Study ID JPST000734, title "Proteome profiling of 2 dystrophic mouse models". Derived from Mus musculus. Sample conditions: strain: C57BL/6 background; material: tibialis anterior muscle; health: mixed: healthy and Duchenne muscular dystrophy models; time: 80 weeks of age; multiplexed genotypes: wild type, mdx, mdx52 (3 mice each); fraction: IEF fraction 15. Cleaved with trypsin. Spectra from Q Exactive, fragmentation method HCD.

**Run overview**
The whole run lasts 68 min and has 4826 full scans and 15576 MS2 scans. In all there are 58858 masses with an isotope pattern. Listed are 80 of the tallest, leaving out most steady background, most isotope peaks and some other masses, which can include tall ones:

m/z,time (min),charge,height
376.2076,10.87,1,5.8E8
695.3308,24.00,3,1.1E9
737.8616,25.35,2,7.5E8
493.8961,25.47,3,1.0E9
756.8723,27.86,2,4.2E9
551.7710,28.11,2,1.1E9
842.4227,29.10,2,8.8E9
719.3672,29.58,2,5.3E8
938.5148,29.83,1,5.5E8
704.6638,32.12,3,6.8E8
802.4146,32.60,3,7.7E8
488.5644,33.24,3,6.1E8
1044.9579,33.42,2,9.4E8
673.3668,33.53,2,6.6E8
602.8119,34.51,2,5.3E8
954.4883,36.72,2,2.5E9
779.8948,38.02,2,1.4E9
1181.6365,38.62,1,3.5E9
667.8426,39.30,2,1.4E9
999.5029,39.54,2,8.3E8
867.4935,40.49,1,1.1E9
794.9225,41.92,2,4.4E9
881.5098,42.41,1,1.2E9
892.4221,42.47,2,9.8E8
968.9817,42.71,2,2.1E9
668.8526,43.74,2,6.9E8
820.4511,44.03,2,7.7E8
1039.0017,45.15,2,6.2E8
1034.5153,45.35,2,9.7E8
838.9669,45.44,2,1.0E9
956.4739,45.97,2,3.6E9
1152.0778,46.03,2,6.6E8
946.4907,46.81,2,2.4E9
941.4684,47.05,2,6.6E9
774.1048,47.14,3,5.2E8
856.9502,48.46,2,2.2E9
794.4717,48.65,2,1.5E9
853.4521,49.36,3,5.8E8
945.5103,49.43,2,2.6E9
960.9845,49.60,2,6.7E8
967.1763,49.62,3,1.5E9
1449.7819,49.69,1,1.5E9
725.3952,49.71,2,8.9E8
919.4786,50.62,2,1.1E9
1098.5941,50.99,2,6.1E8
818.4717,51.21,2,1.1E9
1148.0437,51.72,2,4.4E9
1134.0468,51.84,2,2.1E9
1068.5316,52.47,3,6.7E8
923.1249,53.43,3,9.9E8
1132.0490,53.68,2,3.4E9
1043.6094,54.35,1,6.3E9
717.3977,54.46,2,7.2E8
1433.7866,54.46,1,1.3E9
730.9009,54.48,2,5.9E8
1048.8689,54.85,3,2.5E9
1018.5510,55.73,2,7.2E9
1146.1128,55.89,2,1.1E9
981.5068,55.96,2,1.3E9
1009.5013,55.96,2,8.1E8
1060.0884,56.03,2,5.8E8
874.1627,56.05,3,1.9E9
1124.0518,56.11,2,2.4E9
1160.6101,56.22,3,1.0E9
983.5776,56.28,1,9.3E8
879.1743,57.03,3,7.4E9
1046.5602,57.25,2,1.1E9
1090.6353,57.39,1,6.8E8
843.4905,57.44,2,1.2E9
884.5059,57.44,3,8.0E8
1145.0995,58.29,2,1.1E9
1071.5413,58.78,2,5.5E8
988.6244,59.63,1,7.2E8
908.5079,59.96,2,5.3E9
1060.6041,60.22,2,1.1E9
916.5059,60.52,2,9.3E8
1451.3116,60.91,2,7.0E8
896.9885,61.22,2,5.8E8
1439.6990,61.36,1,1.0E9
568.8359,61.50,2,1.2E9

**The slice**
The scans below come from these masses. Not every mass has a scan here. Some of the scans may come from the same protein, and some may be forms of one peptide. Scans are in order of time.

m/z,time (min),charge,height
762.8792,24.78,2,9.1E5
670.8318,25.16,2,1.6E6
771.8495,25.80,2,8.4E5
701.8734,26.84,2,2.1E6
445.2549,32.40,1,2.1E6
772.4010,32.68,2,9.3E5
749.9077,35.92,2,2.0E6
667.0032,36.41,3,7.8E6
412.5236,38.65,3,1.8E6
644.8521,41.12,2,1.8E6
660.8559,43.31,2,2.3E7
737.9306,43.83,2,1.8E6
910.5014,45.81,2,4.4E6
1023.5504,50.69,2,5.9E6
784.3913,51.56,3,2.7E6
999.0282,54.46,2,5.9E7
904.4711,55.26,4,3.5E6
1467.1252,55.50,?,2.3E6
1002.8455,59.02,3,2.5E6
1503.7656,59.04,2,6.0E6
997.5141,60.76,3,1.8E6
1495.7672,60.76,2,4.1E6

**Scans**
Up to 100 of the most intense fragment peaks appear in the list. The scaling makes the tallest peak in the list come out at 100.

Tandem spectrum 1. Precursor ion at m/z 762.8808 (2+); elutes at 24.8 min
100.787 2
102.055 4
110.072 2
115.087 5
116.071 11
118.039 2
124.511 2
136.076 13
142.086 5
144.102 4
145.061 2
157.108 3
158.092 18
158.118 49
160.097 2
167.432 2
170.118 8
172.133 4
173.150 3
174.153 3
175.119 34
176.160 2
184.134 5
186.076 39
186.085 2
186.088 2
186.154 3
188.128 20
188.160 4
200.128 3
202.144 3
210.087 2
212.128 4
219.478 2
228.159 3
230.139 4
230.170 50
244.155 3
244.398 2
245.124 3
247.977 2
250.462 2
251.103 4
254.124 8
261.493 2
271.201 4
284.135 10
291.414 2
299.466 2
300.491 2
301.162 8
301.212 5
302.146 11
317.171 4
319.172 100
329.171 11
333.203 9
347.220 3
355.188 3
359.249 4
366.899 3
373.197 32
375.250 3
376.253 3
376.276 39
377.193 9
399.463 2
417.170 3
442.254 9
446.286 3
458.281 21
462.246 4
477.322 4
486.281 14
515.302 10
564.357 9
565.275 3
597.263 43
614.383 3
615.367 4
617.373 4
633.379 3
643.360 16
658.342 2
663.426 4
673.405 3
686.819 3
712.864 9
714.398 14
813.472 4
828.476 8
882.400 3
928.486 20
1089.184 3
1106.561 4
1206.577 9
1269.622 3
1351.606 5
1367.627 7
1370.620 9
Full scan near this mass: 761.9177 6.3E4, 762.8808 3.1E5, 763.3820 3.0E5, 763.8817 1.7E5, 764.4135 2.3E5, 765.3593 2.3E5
Fragment ions: 136.076 -> Y immonium; 157.108 -> y1-H2O; 158.092 -> y1-NH3; 175.119 -> y1; 230.170 -> cleaved tag; 245.124 -> y2-NH3; 301.162 -> y3-H2O; 302.146 -> y3-NH3; 319.172 -> y3; 417.170 -> y4-NH3; 458.281 -> b1; 515.302 -> b2; 597.263 -> y5; 615.367 -> a3; 643.360 -> b3; 714.398 -> b4; 813.472 -> b5; 882.400 -> y8; 928.486 -> b6; 1206.577 -> b8
Peptide: (tmt)-K(succ)GQAVDYDGSR (probable, 90%)
From: Protein disulfide-isomerase A4 (Pdia4, P08003)

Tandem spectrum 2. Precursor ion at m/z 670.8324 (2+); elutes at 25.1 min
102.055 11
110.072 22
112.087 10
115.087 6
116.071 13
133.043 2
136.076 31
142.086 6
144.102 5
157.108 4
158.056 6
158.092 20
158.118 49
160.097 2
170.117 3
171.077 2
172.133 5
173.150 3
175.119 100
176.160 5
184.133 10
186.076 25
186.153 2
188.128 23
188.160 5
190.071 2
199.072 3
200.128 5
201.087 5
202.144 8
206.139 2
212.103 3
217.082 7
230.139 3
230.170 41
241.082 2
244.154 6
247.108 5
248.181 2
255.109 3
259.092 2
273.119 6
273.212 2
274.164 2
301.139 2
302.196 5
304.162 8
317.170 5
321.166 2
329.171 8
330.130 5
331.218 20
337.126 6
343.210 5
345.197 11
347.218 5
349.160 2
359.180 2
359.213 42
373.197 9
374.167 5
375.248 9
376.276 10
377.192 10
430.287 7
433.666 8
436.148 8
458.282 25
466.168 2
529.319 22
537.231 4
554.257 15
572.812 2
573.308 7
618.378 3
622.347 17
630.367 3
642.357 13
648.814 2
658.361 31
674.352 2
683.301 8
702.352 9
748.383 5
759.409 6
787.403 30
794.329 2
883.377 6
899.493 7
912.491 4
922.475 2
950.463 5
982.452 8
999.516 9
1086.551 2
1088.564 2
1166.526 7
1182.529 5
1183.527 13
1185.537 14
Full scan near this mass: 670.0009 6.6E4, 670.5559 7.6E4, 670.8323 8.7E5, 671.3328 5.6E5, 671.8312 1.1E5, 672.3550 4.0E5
Fragment ions: 102.055 -> E immonium; 112.087 -> R-NH3 immonium; 136.076 -> Y immonium; 157.108 -> y1-H2O; 158.092 -> y1-NH3; 175.119 -> y1; 199.072 -> internal TD-H2O; 201.087 -> internal AE; 217.082 -> internal TD; 230.170 -> cleaved tag; 241.082 -> internal EE-H2O; 259.092 -> internal EE; 273.119 -> y2-NH3; 330.130 -> internal AEE; 331.218 -> a1; 359.213 -> b1; 374.167 -> y3-NH3; 430.287 -> a2; 458.282 -> b2; 529.319 -> b3; 537.231 -> y4-NH3; 554.257 -> y4; 630.367 -> a4; 658.361 -> b4; 683.301 -> y5; 759.409 -> a5; 787.403 -> b5; 794.329 -> y6-H2O; 883.377 -> y7; 922.475 -> a6; 950.463 -> b6; 982.452 -> y8
Peptide: (tmt)-EVAEEYTDR (confident, 99%)
From: G protein-coupled receptor kinase 6 (Grk6, O70293)

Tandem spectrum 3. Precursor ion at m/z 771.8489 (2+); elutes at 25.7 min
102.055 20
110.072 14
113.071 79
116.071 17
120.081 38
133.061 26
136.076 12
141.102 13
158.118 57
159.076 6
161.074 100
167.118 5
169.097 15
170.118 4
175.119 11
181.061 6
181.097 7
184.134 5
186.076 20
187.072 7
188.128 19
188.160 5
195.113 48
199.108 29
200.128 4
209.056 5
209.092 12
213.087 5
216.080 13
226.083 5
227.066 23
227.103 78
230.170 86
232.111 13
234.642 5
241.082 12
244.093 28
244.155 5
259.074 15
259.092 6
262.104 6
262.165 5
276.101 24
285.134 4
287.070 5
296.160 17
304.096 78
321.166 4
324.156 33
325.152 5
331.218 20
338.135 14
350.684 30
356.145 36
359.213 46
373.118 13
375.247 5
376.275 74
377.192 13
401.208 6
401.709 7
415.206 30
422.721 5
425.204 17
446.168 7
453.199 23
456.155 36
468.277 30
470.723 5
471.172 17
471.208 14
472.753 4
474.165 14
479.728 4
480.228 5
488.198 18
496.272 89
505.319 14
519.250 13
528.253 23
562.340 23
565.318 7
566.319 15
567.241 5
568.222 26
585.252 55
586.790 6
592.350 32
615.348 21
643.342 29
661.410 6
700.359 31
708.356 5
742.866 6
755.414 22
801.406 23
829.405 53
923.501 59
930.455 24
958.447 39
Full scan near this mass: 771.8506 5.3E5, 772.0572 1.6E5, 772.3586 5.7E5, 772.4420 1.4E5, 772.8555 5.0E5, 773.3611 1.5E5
Fragment ions: 102.055 -> E immonium; 110.072 -> H immonium; 120.081 -> F immonium; 133.061 -> y1; 230.170 -> cleaved tag; 244.093 -> y2-H2O; 262.104 -> y2; 324.156 -> internal EPP; 331.218 -> a1; 338.135 -> internal EEP-H2O; 356.145 -> internal EEP; 359.213 -> b1; 415.206 -> b5(2+); 453.199 -> internal EEPP; 468.277 -> a2; 470.723 -> b6-H2O(2+); 471.172 -> y4-NH3; 479.728 -> b6(2+); 480.228 -> b6(2+) 13C; 488.198 -> y4; 496.272 -> b2; 519.250 -> b7-H2O(2+); 528.253 -> b7(2+); 567.241 -> y5-H2O; 568.222 -> y5-NH3; 585.252 -> y5; 615.348 -> a3; 643.342 -> b3; 700.359 -> b4; 801.406 -> a5; 829.405 -> b5; 930.455 -> a6; 958.447 -> b6
Peptide: (tmt)-EHFGEEPPEEN (confident, 99%)
From: Ryanodine receptor 1 (Ryr1, E9PZQ0)

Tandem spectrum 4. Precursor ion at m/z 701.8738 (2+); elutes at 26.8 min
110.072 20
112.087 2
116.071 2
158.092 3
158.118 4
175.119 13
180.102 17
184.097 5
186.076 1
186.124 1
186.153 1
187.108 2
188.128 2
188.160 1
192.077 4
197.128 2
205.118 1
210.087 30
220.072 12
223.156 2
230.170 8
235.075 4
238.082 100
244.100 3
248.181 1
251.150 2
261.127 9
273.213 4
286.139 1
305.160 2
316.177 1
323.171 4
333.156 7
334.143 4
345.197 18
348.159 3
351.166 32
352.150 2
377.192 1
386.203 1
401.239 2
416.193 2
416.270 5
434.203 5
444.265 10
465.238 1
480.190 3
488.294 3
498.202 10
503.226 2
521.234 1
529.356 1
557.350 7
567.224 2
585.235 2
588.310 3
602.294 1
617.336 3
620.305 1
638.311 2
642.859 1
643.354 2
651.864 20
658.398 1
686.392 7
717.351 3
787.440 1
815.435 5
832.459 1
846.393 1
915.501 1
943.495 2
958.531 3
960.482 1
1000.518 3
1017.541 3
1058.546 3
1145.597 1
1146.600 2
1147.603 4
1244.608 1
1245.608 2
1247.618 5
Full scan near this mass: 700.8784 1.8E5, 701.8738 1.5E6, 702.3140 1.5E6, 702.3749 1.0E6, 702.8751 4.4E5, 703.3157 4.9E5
Fragment ions: 112.087 -> R-NH3 immonium; 158.092 -> y1-NH3; 175.119 -> y1; 230.170 -> cleaved tag; 345.197 -> b1; 386.203 -> y2-NH3; 416.270 -> a2; 444.265 -> b2; 529.356 -> a3; 557.350 -> b3; 588.310 -> y4; 658.398 -> a4; 686.392 -> b4; 717.351 -> y5; 787.440 -> a5; 815.435 -> b5; 846.393 -> y6; 915.501 -> a6; 943.495 -> b6; 1000.518 -> b7; 1058.546 -> y8
Peptide: (tmt)-DVIEEQGK(succ)R (probable, 90%)
From: Ryanodine receptor 1 (Ryr1, E9PZQ0)

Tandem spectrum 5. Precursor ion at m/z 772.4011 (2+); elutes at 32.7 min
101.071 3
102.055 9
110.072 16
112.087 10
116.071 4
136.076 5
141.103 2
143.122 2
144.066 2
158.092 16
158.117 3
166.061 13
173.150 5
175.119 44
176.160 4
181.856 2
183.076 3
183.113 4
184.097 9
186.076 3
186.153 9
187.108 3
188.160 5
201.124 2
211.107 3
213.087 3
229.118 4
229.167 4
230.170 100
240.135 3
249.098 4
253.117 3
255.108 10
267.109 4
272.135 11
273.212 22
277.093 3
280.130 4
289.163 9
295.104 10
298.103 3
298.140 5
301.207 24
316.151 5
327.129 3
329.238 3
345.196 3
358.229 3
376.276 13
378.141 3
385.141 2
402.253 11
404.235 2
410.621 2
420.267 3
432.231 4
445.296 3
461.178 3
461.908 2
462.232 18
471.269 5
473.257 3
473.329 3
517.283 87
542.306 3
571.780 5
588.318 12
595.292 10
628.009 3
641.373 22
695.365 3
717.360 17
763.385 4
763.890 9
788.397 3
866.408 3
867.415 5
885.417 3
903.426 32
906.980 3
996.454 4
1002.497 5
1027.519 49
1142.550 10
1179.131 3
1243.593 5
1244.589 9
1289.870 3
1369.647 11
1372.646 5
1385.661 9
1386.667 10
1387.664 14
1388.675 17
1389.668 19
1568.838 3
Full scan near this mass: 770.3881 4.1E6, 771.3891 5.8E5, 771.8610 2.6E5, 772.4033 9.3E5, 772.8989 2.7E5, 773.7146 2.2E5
Fragment ions: 102.055 -> E immonium; 112.087 -> R-NH3 immonium; 158.092 -> y1-NH3; 175.119 -> y1; 183.113 -> internal S(-h2o)L; 230.170 -> cleaved tag; 240.135 -> internal VAS(-h2o); 272.135 -> y2-NH3; 273.212 -> a1; 289.163 -> y2; 301.207 -> b1; 402.253 -> b2; 471.269 -> y4; 517.283 -> b3; 542.306 -> y5; 571.780 -> y11(2+); 588.318 -> b4; 641.373 -> y6; 717.360 -> b5; 763.385 -> parent-H2O(2+); 763.890 -> parent-NH3(2+); 788.397 -> b6; 885.417 -> b7-H2O; 903.426 -> b7; 1002.497 -> b8; 1027.519 -> y10; 1142.550 -> b10; 1243.593 -> y12
Peptide: (tmt)-ATDAEADVAS(-h2o)LNR (likely, 80%); else other (unlikely, 20%)
From: Tropomyosin alpha-1 chain (Tpm1, P58771) (or a close relative), if the peptide is right

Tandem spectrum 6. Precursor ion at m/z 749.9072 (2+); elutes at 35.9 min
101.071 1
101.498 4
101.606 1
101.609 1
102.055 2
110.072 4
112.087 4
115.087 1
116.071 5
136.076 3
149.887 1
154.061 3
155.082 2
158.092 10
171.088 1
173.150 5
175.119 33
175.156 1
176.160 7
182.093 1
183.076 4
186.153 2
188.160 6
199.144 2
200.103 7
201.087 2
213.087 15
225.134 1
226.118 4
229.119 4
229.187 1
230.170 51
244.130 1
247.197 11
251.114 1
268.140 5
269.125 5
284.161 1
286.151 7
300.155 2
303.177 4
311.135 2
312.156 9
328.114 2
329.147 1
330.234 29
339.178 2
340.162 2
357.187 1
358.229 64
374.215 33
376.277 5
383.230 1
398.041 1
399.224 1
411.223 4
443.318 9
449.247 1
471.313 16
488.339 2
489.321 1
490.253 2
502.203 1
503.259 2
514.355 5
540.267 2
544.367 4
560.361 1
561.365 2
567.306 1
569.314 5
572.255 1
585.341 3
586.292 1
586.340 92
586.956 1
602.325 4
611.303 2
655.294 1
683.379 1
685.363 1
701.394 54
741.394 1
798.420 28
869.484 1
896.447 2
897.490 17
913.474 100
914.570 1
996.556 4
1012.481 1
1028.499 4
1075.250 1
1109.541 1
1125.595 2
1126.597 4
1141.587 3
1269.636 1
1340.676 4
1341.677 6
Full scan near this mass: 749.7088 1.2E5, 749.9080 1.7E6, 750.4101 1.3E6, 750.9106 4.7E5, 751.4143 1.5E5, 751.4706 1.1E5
Fragment ions: 101.071 -> Q immonium; 102.055 -> E immonium; 112.087 -> R-NH3 immonium; 158.092 -> y1-NH3; 175.119 -> y1; 183.076 -> internal EA-H2O; 199.144 -> internal VV; 200.103 -> internal AQ; 201.087 -> internal EA; 213.087 -> internal DP; 229.119 -> internal ID; 230.170 -> cleaved tag; 286.151 -> y2-NH3; 300.155 -> internal VEA; 303.177 -> y2; 311.135 -> internal EAQ-H2O; 312.156 -> internal PDV; 328.114 -> internal DPD; 329.147 -> internal EAQ; 330.234 -> a1; 357.187 -> y3-NH3; 358.229 -> b1; 374.215 -> y3; 399.224 -> internal VVEA; 411.223 -> internal PDVV; 443.318 -> a2; 471.313 -> b2; 503.259 -> y4; 540.267 -> internal PDVVE; 569.314 -> b3-NH3; 586.340 -> b3; 602.325 -> y5; 611.303 -> internal PDVVEA; 701.394 -> y6; 741.394 -> parent-NH3(2+); 798.420 -> b5; 896.447 -> y8-NH3; 897.490 -> b6; 913.474 -> y8; 996.556 -> b7; 1028.499 -> y9; 1125.595 -> b8; 1141.587 -> y10
Peptide: (tmt)-QIDPDVVEAQR (confident, 99%)
From: Deubiquitinating protein VCPIP1 (Vcpip1, Q8CDG3)

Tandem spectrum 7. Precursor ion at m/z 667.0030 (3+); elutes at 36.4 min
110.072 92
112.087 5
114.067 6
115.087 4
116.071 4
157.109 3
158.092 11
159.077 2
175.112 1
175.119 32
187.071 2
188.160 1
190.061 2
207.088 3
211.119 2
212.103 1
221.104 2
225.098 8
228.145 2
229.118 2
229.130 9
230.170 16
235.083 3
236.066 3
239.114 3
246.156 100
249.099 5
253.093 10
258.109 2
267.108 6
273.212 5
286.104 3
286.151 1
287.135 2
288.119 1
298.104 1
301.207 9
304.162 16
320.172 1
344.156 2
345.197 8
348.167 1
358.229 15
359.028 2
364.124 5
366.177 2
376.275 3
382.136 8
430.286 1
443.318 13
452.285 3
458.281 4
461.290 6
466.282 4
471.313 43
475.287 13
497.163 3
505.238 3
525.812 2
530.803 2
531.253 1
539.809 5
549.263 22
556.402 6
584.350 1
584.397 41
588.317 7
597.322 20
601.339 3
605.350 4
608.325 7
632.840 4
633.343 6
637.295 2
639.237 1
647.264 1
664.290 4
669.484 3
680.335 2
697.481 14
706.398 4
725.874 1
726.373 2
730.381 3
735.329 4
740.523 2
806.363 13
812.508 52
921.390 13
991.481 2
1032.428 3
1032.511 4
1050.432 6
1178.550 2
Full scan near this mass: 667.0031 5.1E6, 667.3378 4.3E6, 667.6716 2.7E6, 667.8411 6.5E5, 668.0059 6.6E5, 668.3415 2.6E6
Fragment ions: 110.072 -> H immonium; 112.087 -> R-NH3 immonium; 157.109 -> y1-H2O; 158.092 -> y1-NH3; 159.077 -> internal DA-CO; 175.119 -> y1; 187.071 -> internal DA; 225.098 -> internal DH-CO; 228.145 -> y2-H2O; 229.118 -> internal LD; 229.130 -> y2-NH3; 230.170 -> cleaved tag; 239.114 -> internal HE-CO; 246.156 -> y2; 249.099 -> internal HE-H2O; 253.093 -> internal DH; 258.109 -> internal DAA; 267.108 -> internal HE; 273.212 -> a1; 288.119 -> internal ADT; 301.207 -> b1; 344.156 -> y3-NH3; 358.229 -> b2; 364.124 -> internal DHE-H2O; 366.177 -> internal LDH; 382.136 -> internal DHE; 443.318 -> a3; 466.282 -> b7-H2O(2+); 471.313 -> b3; 475.287 -> b7(2+); 497.163 -> internal DHED; 530.803 -> b8-H2O(2+); 531.253 -> y5-H2O; 539.809 -> b8(2+); 549.263 -> y5; 556.402 -> a4; 584.397 -> b4; 588.317 -> b9-H2O(2+); 597.322 -> b9(2+); 632.840 -> b10(2+); 633.343 -> b10(2+) 13C; 647.264 -> y6-NH3; 664.290 -> y6; 669.484 -> a5; 697.481 -> b5; 725.874 -> b12(2+); 735.329 -> y7; 806.363 -> y8; 812.508 -> b6; 921.390 -> y9; 1032.428 -> y10-H2O; 1050.432 -> y10
Peptide: (tmt)-AGLLLDHEDAADTSDAR (confident, 99%)
From: Pericentrin (Pcnt, P48725)

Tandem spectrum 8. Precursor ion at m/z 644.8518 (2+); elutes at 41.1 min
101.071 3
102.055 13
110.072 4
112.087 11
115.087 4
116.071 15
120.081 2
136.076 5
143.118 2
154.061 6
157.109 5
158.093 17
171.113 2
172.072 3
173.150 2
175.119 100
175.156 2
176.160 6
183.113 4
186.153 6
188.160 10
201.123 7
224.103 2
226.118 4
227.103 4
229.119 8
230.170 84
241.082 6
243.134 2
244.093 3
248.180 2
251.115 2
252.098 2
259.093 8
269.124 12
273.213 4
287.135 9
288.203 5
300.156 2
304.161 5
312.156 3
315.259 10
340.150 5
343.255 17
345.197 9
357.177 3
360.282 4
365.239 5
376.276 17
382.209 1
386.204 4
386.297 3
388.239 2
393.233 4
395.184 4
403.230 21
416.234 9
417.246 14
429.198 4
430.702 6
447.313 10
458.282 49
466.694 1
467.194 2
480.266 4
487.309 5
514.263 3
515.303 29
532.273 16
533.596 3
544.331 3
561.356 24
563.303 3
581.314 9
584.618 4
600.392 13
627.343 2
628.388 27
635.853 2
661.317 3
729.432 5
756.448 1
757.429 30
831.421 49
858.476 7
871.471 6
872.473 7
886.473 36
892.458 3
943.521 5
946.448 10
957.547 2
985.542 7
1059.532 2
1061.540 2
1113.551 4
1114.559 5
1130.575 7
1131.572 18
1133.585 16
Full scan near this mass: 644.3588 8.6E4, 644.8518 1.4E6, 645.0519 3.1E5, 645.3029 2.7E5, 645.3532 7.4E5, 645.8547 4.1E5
Fragment ions: 102.055 -> E immonium; 112.087 -> R-NH3 immonium; 143.118 -> internal GI-CO; 157.109 -> y1-H2O; 158.093 -> y1-NH3; 171.113 -> internal GI; 175.119 -> y1; 201.123 -> internal EV-CO; 229.119 -> internal EV; 230.170 -> cleaved tag; 241.082 -> internal EE-H2O; 243.134 -> internal IE; 259.093 -> internal EE; 287.135 -> y2-NH3; 300.156 -> internal GIE; 304.161 -> y2; 315.259 -> a1; 343.255 -> b1; 386.204 -> y3-NH3; 403.230 -> y3; 429.198 -> internal GIEE; 458.282 -> b2; 487.309 -> a3; 514.263 -> y4-H2O; 515.303 -> b3; 532.273 -> y4; 600.392 -> a4; 628.388 -> b4; 661.317 -> y5; 729.432 -> a5; 757.429 -> b5; 831.421 -> y7; 858.476 -> a6; 886.473 -> b6; 946.448 -> y8; 957.547 -> a7; 985.542 -> b7
Peptide: (tmt)-LDGIEEVER (confident, 99%)
From: Filamin-A-interacting protein 1 (Filip1, Q9CS72)

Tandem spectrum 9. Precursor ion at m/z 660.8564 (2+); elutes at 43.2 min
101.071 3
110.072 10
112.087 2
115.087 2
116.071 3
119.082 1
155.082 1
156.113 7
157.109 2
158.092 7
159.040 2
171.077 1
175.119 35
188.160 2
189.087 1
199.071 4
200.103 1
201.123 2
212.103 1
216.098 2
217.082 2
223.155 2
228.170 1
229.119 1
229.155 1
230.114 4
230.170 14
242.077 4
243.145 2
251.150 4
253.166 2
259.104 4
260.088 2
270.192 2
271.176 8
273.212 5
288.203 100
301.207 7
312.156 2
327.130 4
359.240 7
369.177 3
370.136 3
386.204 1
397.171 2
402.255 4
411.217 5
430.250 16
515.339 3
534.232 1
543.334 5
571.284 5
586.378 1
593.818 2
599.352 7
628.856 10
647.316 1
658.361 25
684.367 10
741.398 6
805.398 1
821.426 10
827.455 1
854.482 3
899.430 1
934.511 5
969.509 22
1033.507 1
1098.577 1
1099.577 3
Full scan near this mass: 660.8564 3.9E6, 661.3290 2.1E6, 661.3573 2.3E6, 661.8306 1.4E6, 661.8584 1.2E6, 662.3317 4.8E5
Fragment ions: 112.087 -> R-NH3 immonium; 157.109 -> y1-H2O; 158.092 -> y1-NH3; 175.119 -> y1; 201.123 -> internal ID-CO; 229.119 -> internal ID; 230.170 -> cleaved tag; 270.192 -> y2-H2O; 271.176 -> y2-NH3; 273.212 -> a1; 288.203 -> y2; 301.207 -> b1; 386.204 -> y3-NH3; 402.255 -> a2; 430.250 -> b2; 515.339 -> a3; 543.334 -> b3; 599.352 -> y5-CH4SO; 628.856 -> parent-CH4SO(2+); 658.361 -> b4; 741.398 -> b5-CH4SO; 805.398 -> b5; 854.482 -> b6-CH4SO; 969.509 -> b7-CH4SO; 1033.507 -> b7
Peptide: (tmt)-AEIDM(ox)LDIR (confident, 99%)
From: Annexin A4 (Anxa4, P97429)

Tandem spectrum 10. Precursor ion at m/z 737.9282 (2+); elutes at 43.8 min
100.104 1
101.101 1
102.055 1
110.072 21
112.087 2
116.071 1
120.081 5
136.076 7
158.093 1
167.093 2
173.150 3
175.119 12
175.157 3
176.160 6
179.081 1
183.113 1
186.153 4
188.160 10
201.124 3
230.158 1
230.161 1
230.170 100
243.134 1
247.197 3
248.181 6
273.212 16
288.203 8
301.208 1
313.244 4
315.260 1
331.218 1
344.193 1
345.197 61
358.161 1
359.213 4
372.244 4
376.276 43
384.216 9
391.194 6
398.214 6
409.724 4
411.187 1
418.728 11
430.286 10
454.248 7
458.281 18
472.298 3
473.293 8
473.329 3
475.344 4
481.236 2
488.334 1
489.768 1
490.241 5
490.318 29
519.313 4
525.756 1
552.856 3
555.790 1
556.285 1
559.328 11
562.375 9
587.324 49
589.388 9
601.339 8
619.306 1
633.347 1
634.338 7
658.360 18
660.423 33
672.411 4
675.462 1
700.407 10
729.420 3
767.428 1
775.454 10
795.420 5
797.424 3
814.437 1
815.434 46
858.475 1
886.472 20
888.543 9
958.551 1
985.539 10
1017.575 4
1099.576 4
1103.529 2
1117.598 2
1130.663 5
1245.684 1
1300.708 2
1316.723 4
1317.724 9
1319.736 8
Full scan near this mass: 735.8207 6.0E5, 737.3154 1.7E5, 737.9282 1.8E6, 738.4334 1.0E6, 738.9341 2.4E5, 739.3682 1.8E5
Fragment ions: 102.055 -> E immonium; 230.170 -> cleaved tag; 243.134 -> internal LE; 345.197 -> b1; 358.161 -> internal EID; 376.276 -> y1; 430.286 -> a2; 458.281 -> b2; 473.293 -> y2-NH3; 490.318 -> y2; 559.328 -> a3; 587.324 -> b3; 589.388 -> y3; 660.423 -> y4; 672.411 -> a4; 700.407 -> b4; 729.420 -> parent-NH3(2+); 775.454 -> y5; 797.424 -> b5-H2O; 815.434 -> b5; 858.475 -> a6; 886.472 -> b6; 985.539 -> b7; 1017.575 -> y7; 1099.576 -> b8; 1130.663 -> y8
Peptide: (tmt)-DLEIDAVNK(tmt) (confident, 99%)
From: Pericentrin (Pcnt, P48725)

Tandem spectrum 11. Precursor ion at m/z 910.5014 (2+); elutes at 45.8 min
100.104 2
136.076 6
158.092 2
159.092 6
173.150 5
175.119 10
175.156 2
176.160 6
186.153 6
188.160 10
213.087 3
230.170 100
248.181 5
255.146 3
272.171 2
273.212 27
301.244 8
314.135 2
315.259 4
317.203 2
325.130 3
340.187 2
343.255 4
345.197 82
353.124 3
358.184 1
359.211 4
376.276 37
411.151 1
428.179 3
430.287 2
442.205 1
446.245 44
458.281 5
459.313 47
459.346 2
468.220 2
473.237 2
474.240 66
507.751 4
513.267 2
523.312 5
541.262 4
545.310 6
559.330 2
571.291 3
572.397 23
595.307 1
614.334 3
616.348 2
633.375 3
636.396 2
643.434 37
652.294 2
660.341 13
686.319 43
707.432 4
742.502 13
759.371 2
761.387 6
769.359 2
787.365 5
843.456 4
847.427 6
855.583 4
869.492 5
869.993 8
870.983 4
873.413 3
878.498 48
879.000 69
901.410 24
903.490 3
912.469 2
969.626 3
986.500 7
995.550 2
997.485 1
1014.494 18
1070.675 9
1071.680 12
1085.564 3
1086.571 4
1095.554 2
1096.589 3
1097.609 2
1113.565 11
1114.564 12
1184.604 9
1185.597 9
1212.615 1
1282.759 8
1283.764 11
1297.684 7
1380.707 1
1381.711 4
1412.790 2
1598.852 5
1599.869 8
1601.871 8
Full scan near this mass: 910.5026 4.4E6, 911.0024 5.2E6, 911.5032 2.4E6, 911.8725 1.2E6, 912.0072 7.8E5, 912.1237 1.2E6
Fragment ions: 230.170 -> cleaved tag; 314.135 -> internal PDT; 317.203 -> a1; 345.197 -> b1; 376.276 -> y1; 428.179 -> internal PDTN; 446.245 -> a2; 459.313 -> y2-CH4SO; 474.240 -> b2; 523.312 -> y2; 541.262 -> internal PDTNL; 559.330 -> y8-NH3(2+); 571.291 -> b3; 572.397 -> y3-CH4SO; 616.348 -> y9-H2O(2+); 636.396 -> y3; 643.434 -> y4-CH4SO; 686.319 -> b4; 707.432 -> y4; 742.502 -> y5-CH4SO; 759.371 -> a5; 769.359 -> b5-H2O; 787.365 -> b5; 855.583 -> y6-CH4SO; 873.413 -> a6; 878.498 -> parent-CH4SO(2+); 879.000 -> parent-CH4SO(2+) 13C; 901.410 -> b6; 969.626 -> y7-CH4SO; 986.500 -> a7; 1014.494 -> b7; 1070.675 -> y8-CH4SO; 1071.680 -> y8-CH4SO 13C; 1085.564 -> a8; 1086.571 -> a8 13C; 1095.554 -> b8-H2O; 1113.565 -> b8; 1114.564 -> b8 13C; 1184.604 -> b9; 1282.759 -> y10-CH4SO; 1283.764 -> y10-CH4SO 13C; 1297.684 -> b10
Peptide: (tmt)-DEPDTNLVALM(ox)K(tmt) (confident, 99%)
From: Activator of 90 kDa heat shock protein ATPase homolog 1 (Ahsa1, Q8BK64)

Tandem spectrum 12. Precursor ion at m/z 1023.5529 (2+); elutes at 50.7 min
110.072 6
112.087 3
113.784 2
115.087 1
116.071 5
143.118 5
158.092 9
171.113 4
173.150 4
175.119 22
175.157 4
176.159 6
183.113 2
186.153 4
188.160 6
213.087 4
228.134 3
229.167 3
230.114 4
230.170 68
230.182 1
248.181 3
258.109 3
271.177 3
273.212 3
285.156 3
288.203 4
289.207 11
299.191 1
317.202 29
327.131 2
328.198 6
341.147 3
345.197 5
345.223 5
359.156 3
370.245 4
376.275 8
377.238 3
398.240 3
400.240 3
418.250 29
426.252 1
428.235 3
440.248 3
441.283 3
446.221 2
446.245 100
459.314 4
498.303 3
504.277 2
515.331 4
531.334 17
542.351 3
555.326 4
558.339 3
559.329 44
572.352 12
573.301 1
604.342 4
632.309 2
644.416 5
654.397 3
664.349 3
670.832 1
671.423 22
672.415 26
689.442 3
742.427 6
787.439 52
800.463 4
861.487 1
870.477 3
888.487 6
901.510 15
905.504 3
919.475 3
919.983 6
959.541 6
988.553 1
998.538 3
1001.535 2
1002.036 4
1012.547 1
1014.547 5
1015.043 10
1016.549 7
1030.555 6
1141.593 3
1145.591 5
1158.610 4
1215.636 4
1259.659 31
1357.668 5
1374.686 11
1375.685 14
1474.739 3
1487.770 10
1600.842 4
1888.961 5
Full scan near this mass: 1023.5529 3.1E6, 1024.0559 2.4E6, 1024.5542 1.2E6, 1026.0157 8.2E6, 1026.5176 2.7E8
Fragment ions: 112.087 -> R-NH3 immonium; 143.118 -> internal GL-CO; 158.092 -> y1-NH3; 171.113 -> internal GL; 175.119 -> y1; 228.134 -> internal GGL; 230.114 -> internal TQ; 230.170 -> cleaved tag; 258.109 -> internal QE; 271.177 -> y2-NH3; 285.156 -> internal GGLG; 288.203 -> y2; 289.207 -> a1; 317.202 -> b1; 328.198 -> y3-NH3; 341.147 -> internal TQE-H2O; 345.223 -> y3; 359.156 -> internal TQE; 418.250 -> a2; 428.235 -> b2-H2O; 441.283 -> y4-NH3; 446.245 -> b2; 498.303 -> y5-NH3; 515.331 -> y5; 531.334 -> a3; 555.326 -> y6-NH3; 559.329 -> b3; 572.352 -> y6; 644.416 -> a4; 654.397 -> b4-H2O; 671.423 -> y7; 672.415 -> b4; 787.439 -> b5; 800.463 -> y8; 870.477 -> b6-H2O; 888.487 -> b6; 901.510 -> y9; 988.553 -> a7; 998.538 -> b7-H2O; 1012.547 -> y10-H2O; 1014.547 -> parent-H2O(2+); 1015.043 -> parent-NH3(2+); 1016.549 -> b7; 1030.555 -> y10; 1141.593 -> y11-NH3; 1145.591 -> b8; 1158.610 -> y11; 1259.659 -> y12; 1357.668 -> b10-H2O; 1374.686 -> y13; 1375.685 -> b10; 1474.739 -> b11; 1487.770 -> y14; 1600.842 -> y15
Peptide: (tmt)-SEILDTQETEVGGLGLR (confident, 99%)
From: EH domain binding protein 1-like 1 (Ehbp1l1, E9QP49)

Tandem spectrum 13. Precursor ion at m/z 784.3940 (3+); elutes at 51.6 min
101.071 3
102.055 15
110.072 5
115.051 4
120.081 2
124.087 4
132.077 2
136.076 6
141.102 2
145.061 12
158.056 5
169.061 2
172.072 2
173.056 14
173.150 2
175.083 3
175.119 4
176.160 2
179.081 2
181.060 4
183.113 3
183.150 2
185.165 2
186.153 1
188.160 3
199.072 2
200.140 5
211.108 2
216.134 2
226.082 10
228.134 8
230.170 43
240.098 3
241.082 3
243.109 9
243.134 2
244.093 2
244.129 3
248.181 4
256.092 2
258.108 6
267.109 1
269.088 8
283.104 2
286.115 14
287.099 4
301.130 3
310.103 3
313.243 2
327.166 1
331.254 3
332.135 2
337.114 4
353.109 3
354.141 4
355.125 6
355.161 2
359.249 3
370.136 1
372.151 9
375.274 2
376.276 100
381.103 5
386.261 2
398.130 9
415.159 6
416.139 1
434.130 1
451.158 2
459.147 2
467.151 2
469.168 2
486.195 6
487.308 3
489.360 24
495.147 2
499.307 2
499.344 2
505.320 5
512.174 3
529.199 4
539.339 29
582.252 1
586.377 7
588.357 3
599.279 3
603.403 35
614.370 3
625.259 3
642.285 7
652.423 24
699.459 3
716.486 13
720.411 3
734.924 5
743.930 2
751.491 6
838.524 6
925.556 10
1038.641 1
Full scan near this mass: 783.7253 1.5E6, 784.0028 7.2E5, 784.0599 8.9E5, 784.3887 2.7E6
Fragment ions: no ion series assigned
Peptide: no reliable match

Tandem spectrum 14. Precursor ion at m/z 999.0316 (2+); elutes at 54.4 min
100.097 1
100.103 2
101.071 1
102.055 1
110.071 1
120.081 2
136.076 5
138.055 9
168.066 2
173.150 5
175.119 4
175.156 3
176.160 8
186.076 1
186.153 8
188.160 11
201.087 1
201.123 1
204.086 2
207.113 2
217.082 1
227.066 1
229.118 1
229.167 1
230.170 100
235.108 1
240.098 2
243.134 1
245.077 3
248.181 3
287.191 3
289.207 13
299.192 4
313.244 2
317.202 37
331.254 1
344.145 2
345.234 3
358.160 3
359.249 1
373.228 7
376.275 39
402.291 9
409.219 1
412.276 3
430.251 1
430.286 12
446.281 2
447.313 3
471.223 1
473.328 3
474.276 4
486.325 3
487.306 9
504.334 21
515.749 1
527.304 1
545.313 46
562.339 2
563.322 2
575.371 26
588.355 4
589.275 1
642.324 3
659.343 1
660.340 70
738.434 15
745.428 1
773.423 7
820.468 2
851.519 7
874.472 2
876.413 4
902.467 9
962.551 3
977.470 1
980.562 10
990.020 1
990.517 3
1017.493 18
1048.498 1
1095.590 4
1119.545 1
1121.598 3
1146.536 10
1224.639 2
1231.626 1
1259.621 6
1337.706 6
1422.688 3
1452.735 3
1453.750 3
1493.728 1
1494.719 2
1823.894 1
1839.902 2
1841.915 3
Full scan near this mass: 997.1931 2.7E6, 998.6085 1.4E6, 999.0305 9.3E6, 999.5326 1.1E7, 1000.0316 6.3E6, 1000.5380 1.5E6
Fragment ions: 101.071 -> Q immonium; 102.055 -> E immonium; 136.076 -> Y immonium; 201.123 -> internal ID-CO; 207.113 -> internal YA-CO; 217.082 -> internal ED-CO; 227.066 -> internal ED-H2O; 229.118 -> internal ID; 230.170 -> cleaved tag; 235.108 -> internal YA; 243.134 -> internal LE; 245.077 -> internal ED; 289.207 -> a1; 317.202 -> b1; 344.145 -> internal IDD; 358.160 -> internal DLE; 359.249 -> y1-NH3; 376.275 -> y1; 402.291 -> a2; 412.276 -> b2-H2O; 430.286 -> b2; 486.325 -> y2-H2O; 487.306 -> y2-NH3; 504.334 -> y2; 527.304 -> b3-H2O; 545.313 -> b3; 575.371 -> y3; 642.324 -> b4-H2O; 660.340 -> b4; 738.434 -> y4; 745.428 -> a5; 773.423 -> b5; 851.519 -> y5; 874.472 -> a6; 902.467 -> b6; 962.551 -> y6-H2O; 980.562 -> y6; 990.020 -> parent-H2O(2+); 990.517 -> parent-NH3(2+); 1017.493 -> b7; 1095.590 -> y7; 1146.536 -> b8; 1224.639 -> y8; 1231.626 -> a9; 1259.621 -> b9; 1337.706 -> y9; 1422.688 -> b10; 1452.735 -> y10; 1453.750 -> y10 13C; 1493.728 -> b11; 1494.719 -> b11 13C
Peptide: (tmt)-SIDDLEDELYAQK(tmt) (confident, 99%)
From: Tropomyosin alpha-1 chain (Tpm1, P58771)

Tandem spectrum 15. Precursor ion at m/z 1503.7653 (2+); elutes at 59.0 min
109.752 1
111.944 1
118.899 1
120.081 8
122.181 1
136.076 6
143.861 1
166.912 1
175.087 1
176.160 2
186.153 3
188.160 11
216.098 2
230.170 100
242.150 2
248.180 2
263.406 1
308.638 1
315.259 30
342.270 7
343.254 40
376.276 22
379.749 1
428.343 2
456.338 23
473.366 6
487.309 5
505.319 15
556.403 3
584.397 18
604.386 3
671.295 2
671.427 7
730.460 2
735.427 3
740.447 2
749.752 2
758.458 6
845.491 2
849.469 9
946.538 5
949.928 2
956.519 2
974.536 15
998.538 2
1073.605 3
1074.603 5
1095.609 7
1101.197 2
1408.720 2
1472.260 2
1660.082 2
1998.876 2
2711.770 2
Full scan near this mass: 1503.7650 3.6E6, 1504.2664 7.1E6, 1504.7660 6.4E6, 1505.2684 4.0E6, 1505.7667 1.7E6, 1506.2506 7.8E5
Fragment ions: 120.081 -> F immonium; 136.076 -> Y immonium; 216.098 -> internal QS; 230.170 -> cleaved tag; 242.150 -> internal LQ; 315.259 -> a1; 343.254 -> b1; 376.276 -> y1; 428.343 -> a2; 456.338 -> b2; 487.309 -> y2-H2O; 505.319 -> y2; 556.403 -> a3; 584.397 -> b3; 604.386 -> y3; 671.427 -> b4; 735.427 -> y4; 740.447 -> b5-H2O; 758.458 -> b5; 845.491 -> b6; 849.469 -> y5; 946.538 -> a7; 956.519 -> b7-H2O; 974.536 -> b7; 1073.605 -> b8; 1095.609 -> y7; 1408.720 -> b11
Peptide: (tmt)-ILQSSSEVGYDAM(ox)LGDFVNMVEK(tmt) (confident, 99%)
From: 60 kDa heat shock protein, mitochondrial (Hspd1, P63038)

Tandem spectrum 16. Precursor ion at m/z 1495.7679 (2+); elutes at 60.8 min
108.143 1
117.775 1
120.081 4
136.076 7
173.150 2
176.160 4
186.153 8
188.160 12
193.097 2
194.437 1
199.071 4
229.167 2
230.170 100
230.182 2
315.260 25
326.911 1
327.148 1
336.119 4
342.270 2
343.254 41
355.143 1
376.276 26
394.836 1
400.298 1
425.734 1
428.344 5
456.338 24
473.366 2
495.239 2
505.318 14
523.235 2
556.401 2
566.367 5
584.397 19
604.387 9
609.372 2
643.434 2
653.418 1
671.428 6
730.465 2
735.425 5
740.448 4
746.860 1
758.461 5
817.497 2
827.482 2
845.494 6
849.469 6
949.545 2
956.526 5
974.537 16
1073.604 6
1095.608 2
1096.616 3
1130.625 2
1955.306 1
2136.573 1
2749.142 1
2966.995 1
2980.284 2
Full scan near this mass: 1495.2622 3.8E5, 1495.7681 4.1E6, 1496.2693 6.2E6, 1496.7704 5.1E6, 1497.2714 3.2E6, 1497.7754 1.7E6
Relative to scan 15, the neutral mass is about 15.99 Da lighter. Shared peaks include scan 15's b7, b8, y1, y2, y3, y4, y5 and y7.
Fragment ions: 120.081 -> F immonium; 136.076 -> Y immonium; 230.170 -> cleaved tag; 315.260 -> a1; 336.119 -> internal GYD; 343.254 -> b1; 376.276 -> y1; 428.344 -> a2; 456.338 -> b2; 505.318 -> y2; 556.401 -> a3; 584.397 -> b3; 604.387 -> y3; 643.434 -> a4; 653.418 -> b4-H2O; 671.428 -> b4; 730.465 -> a5; 735.425 -> y4; 740.448 -> b5-H2O; 758.461 -> b5; 817.497 -> a6; 827.482 -> b6-H2O; 845.494 -> b6; 849.469 -> y5; 956.526 -> b7-H2O; 974.537 -> b7; 1073.604 -> b8; 1095.608 -> y7; 1130.625 -> b9
Peptide: (tmt)-ILQSSSEVGYDAMLGDFVNMVEK(tmt) (confident, 99%)
From: 60 kDa heat shock protein, mitochondrial (Hspd1, P63038)

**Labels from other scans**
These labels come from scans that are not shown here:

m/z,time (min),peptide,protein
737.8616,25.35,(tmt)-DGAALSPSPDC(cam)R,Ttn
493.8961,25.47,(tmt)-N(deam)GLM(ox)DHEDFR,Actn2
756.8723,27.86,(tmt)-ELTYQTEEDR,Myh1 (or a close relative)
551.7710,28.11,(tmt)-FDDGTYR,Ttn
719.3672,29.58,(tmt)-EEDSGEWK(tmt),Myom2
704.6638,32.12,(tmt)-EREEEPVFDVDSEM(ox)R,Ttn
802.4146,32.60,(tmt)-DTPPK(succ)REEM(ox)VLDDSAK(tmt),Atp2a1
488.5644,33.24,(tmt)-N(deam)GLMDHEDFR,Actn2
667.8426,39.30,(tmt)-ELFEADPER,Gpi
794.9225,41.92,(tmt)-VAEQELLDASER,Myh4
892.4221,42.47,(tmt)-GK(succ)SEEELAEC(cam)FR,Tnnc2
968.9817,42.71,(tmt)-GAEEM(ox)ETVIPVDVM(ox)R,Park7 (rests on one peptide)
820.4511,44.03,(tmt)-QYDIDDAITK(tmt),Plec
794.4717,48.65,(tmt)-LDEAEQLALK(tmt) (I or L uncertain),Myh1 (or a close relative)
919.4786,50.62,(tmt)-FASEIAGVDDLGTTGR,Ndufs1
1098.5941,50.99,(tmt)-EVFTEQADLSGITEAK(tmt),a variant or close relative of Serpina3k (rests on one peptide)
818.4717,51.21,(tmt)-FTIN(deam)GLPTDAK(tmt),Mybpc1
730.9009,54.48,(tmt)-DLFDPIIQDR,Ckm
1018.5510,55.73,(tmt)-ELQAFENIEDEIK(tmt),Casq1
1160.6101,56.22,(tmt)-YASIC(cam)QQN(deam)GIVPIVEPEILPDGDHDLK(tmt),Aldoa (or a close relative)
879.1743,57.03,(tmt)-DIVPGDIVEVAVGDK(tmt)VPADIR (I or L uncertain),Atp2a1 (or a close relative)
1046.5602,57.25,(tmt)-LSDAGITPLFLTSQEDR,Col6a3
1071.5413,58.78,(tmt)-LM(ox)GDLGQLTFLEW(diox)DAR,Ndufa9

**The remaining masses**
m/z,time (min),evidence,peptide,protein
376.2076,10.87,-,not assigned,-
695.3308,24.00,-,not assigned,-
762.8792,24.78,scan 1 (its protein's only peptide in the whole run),(tmt)-K(succ)GQAVDYDGSR,Pdia4 (rests on one peptide)
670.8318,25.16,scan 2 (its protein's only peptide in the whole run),(tmt)-EVAEEYTDR,Grk6 (rests on one peptide)
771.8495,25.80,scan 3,(tmt)-EHFGEEPPEEN,Ryr1
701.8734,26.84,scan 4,(tmt)-DVIEEQGK(succ)R,Ryr1
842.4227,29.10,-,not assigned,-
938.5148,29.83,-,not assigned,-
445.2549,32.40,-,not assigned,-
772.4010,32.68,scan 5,(tmt)-ATDAEADVAS(-h2o)LNR (uncertain),"Tpm1 (or a close relative), if the peptide is right"
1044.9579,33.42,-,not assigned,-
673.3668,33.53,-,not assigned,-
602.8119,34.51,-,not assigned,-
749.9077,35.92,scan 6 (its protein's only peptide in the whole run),(tmt)-QIDPDVVEAQR,Vcpip1 (rests on one peptide)
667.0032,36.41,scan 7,(tmt)-AGLLLDHEDAADTSDAR,Pcnt
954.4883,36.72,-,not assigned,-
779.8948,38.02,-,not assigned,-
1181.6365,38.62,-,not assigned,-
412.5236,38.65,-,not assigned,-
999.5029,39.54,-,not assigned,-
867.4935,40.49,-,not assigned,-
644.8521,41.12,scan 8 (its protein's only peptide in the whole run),(tmt)-LDGIEEVER,Filip1 (rests on one peptide)
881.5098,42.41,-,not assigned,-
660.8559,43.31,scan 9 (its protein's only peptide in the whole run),(tmt)-AEIDM(ox)LDIR,Anxa4 (rests on one peptide)
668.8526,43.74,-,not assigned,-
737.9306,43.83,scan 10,(tmt)-DLEIDAVNK(tmt),Pcnt
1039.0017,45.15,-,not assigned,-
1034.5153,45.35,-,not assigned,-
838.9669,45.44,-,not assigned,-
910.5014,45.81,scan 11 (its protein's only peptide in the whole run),(tmt)-DEPDTNLVALM(ox)K(tmt),Ahsa1 (rests on one peptide)
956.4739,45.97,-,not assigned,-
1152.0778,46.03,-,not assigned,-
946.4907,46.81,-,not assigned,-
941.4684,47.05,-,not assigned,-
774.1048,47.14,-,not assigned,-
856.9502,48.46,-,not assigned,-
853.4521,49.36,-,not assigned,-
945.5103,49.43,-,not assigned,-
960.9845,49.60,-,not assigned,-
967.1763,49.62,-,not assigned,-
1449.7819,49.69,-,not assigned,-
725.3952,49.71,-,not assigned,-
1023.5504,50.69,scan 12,(tmt)-SEILDTQETEVGGLGLR,Ehbp1l1
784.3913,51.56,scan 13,not assigned,-
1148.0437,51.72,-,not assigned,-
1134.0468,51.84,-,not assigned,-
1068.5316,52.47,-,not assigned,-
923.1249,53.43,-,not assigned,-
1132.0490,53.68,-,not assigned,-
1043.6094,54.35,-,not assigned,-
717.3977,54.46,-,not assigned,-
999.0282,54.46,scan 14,(tmt)-SIDDLEDELYAQK(tmt),Tpm1
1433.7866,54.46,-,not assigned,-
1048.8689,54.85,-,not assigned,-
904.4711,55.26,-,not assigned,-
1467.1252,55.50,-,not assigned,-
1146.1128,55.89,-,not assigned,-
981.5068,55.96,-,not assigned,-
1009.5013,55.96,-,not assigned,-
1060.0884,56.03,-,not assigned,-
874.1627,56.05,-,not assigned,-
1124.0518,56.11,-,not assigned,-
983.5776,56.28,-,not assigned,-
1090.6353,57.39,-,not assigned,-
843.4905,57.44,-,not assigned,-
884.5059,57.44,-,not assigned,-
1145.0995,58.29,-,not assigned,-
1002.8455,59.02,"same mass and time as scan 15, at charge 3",(tmt)-ILQSSSEVGYDAM(ox)LGDFVNMVEK(tmt),Hspd1
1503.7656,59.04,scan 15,(tmt)-ILQSSSEVGYDAM(ox)LGDFVNMVEK(tmt),Hspd1
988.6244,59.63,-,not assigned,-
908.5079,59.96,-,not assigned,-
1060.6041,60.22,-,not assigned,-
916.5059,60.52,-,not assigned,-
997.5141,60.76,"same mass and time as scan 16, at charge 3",(tmt)-ILQSSSEVGYDAMLGDFVNMVEK(tmt),Hspd1
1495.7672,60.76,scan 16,(tmt)-ILQSSSEVGYDAMLGDFVNMVEK(tmt),Hspd1
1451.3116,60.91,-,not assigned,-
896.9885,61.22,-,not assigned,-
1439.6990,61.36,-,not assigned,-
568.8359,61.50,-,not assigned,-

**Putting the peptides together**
- Scans 3 and 4: 2 peptides of Ryanodine receptor 1 (Ryr1, E9PZQ0). These scans cover residues 2405-2415 and 3944-3952 of its 5035 residues.
- Scans 7 and 10: 2 peptides of Pericentrin (Pcnt, P48725). These scans cover residues 961-977 and 1599-1607 of its 2898 residues.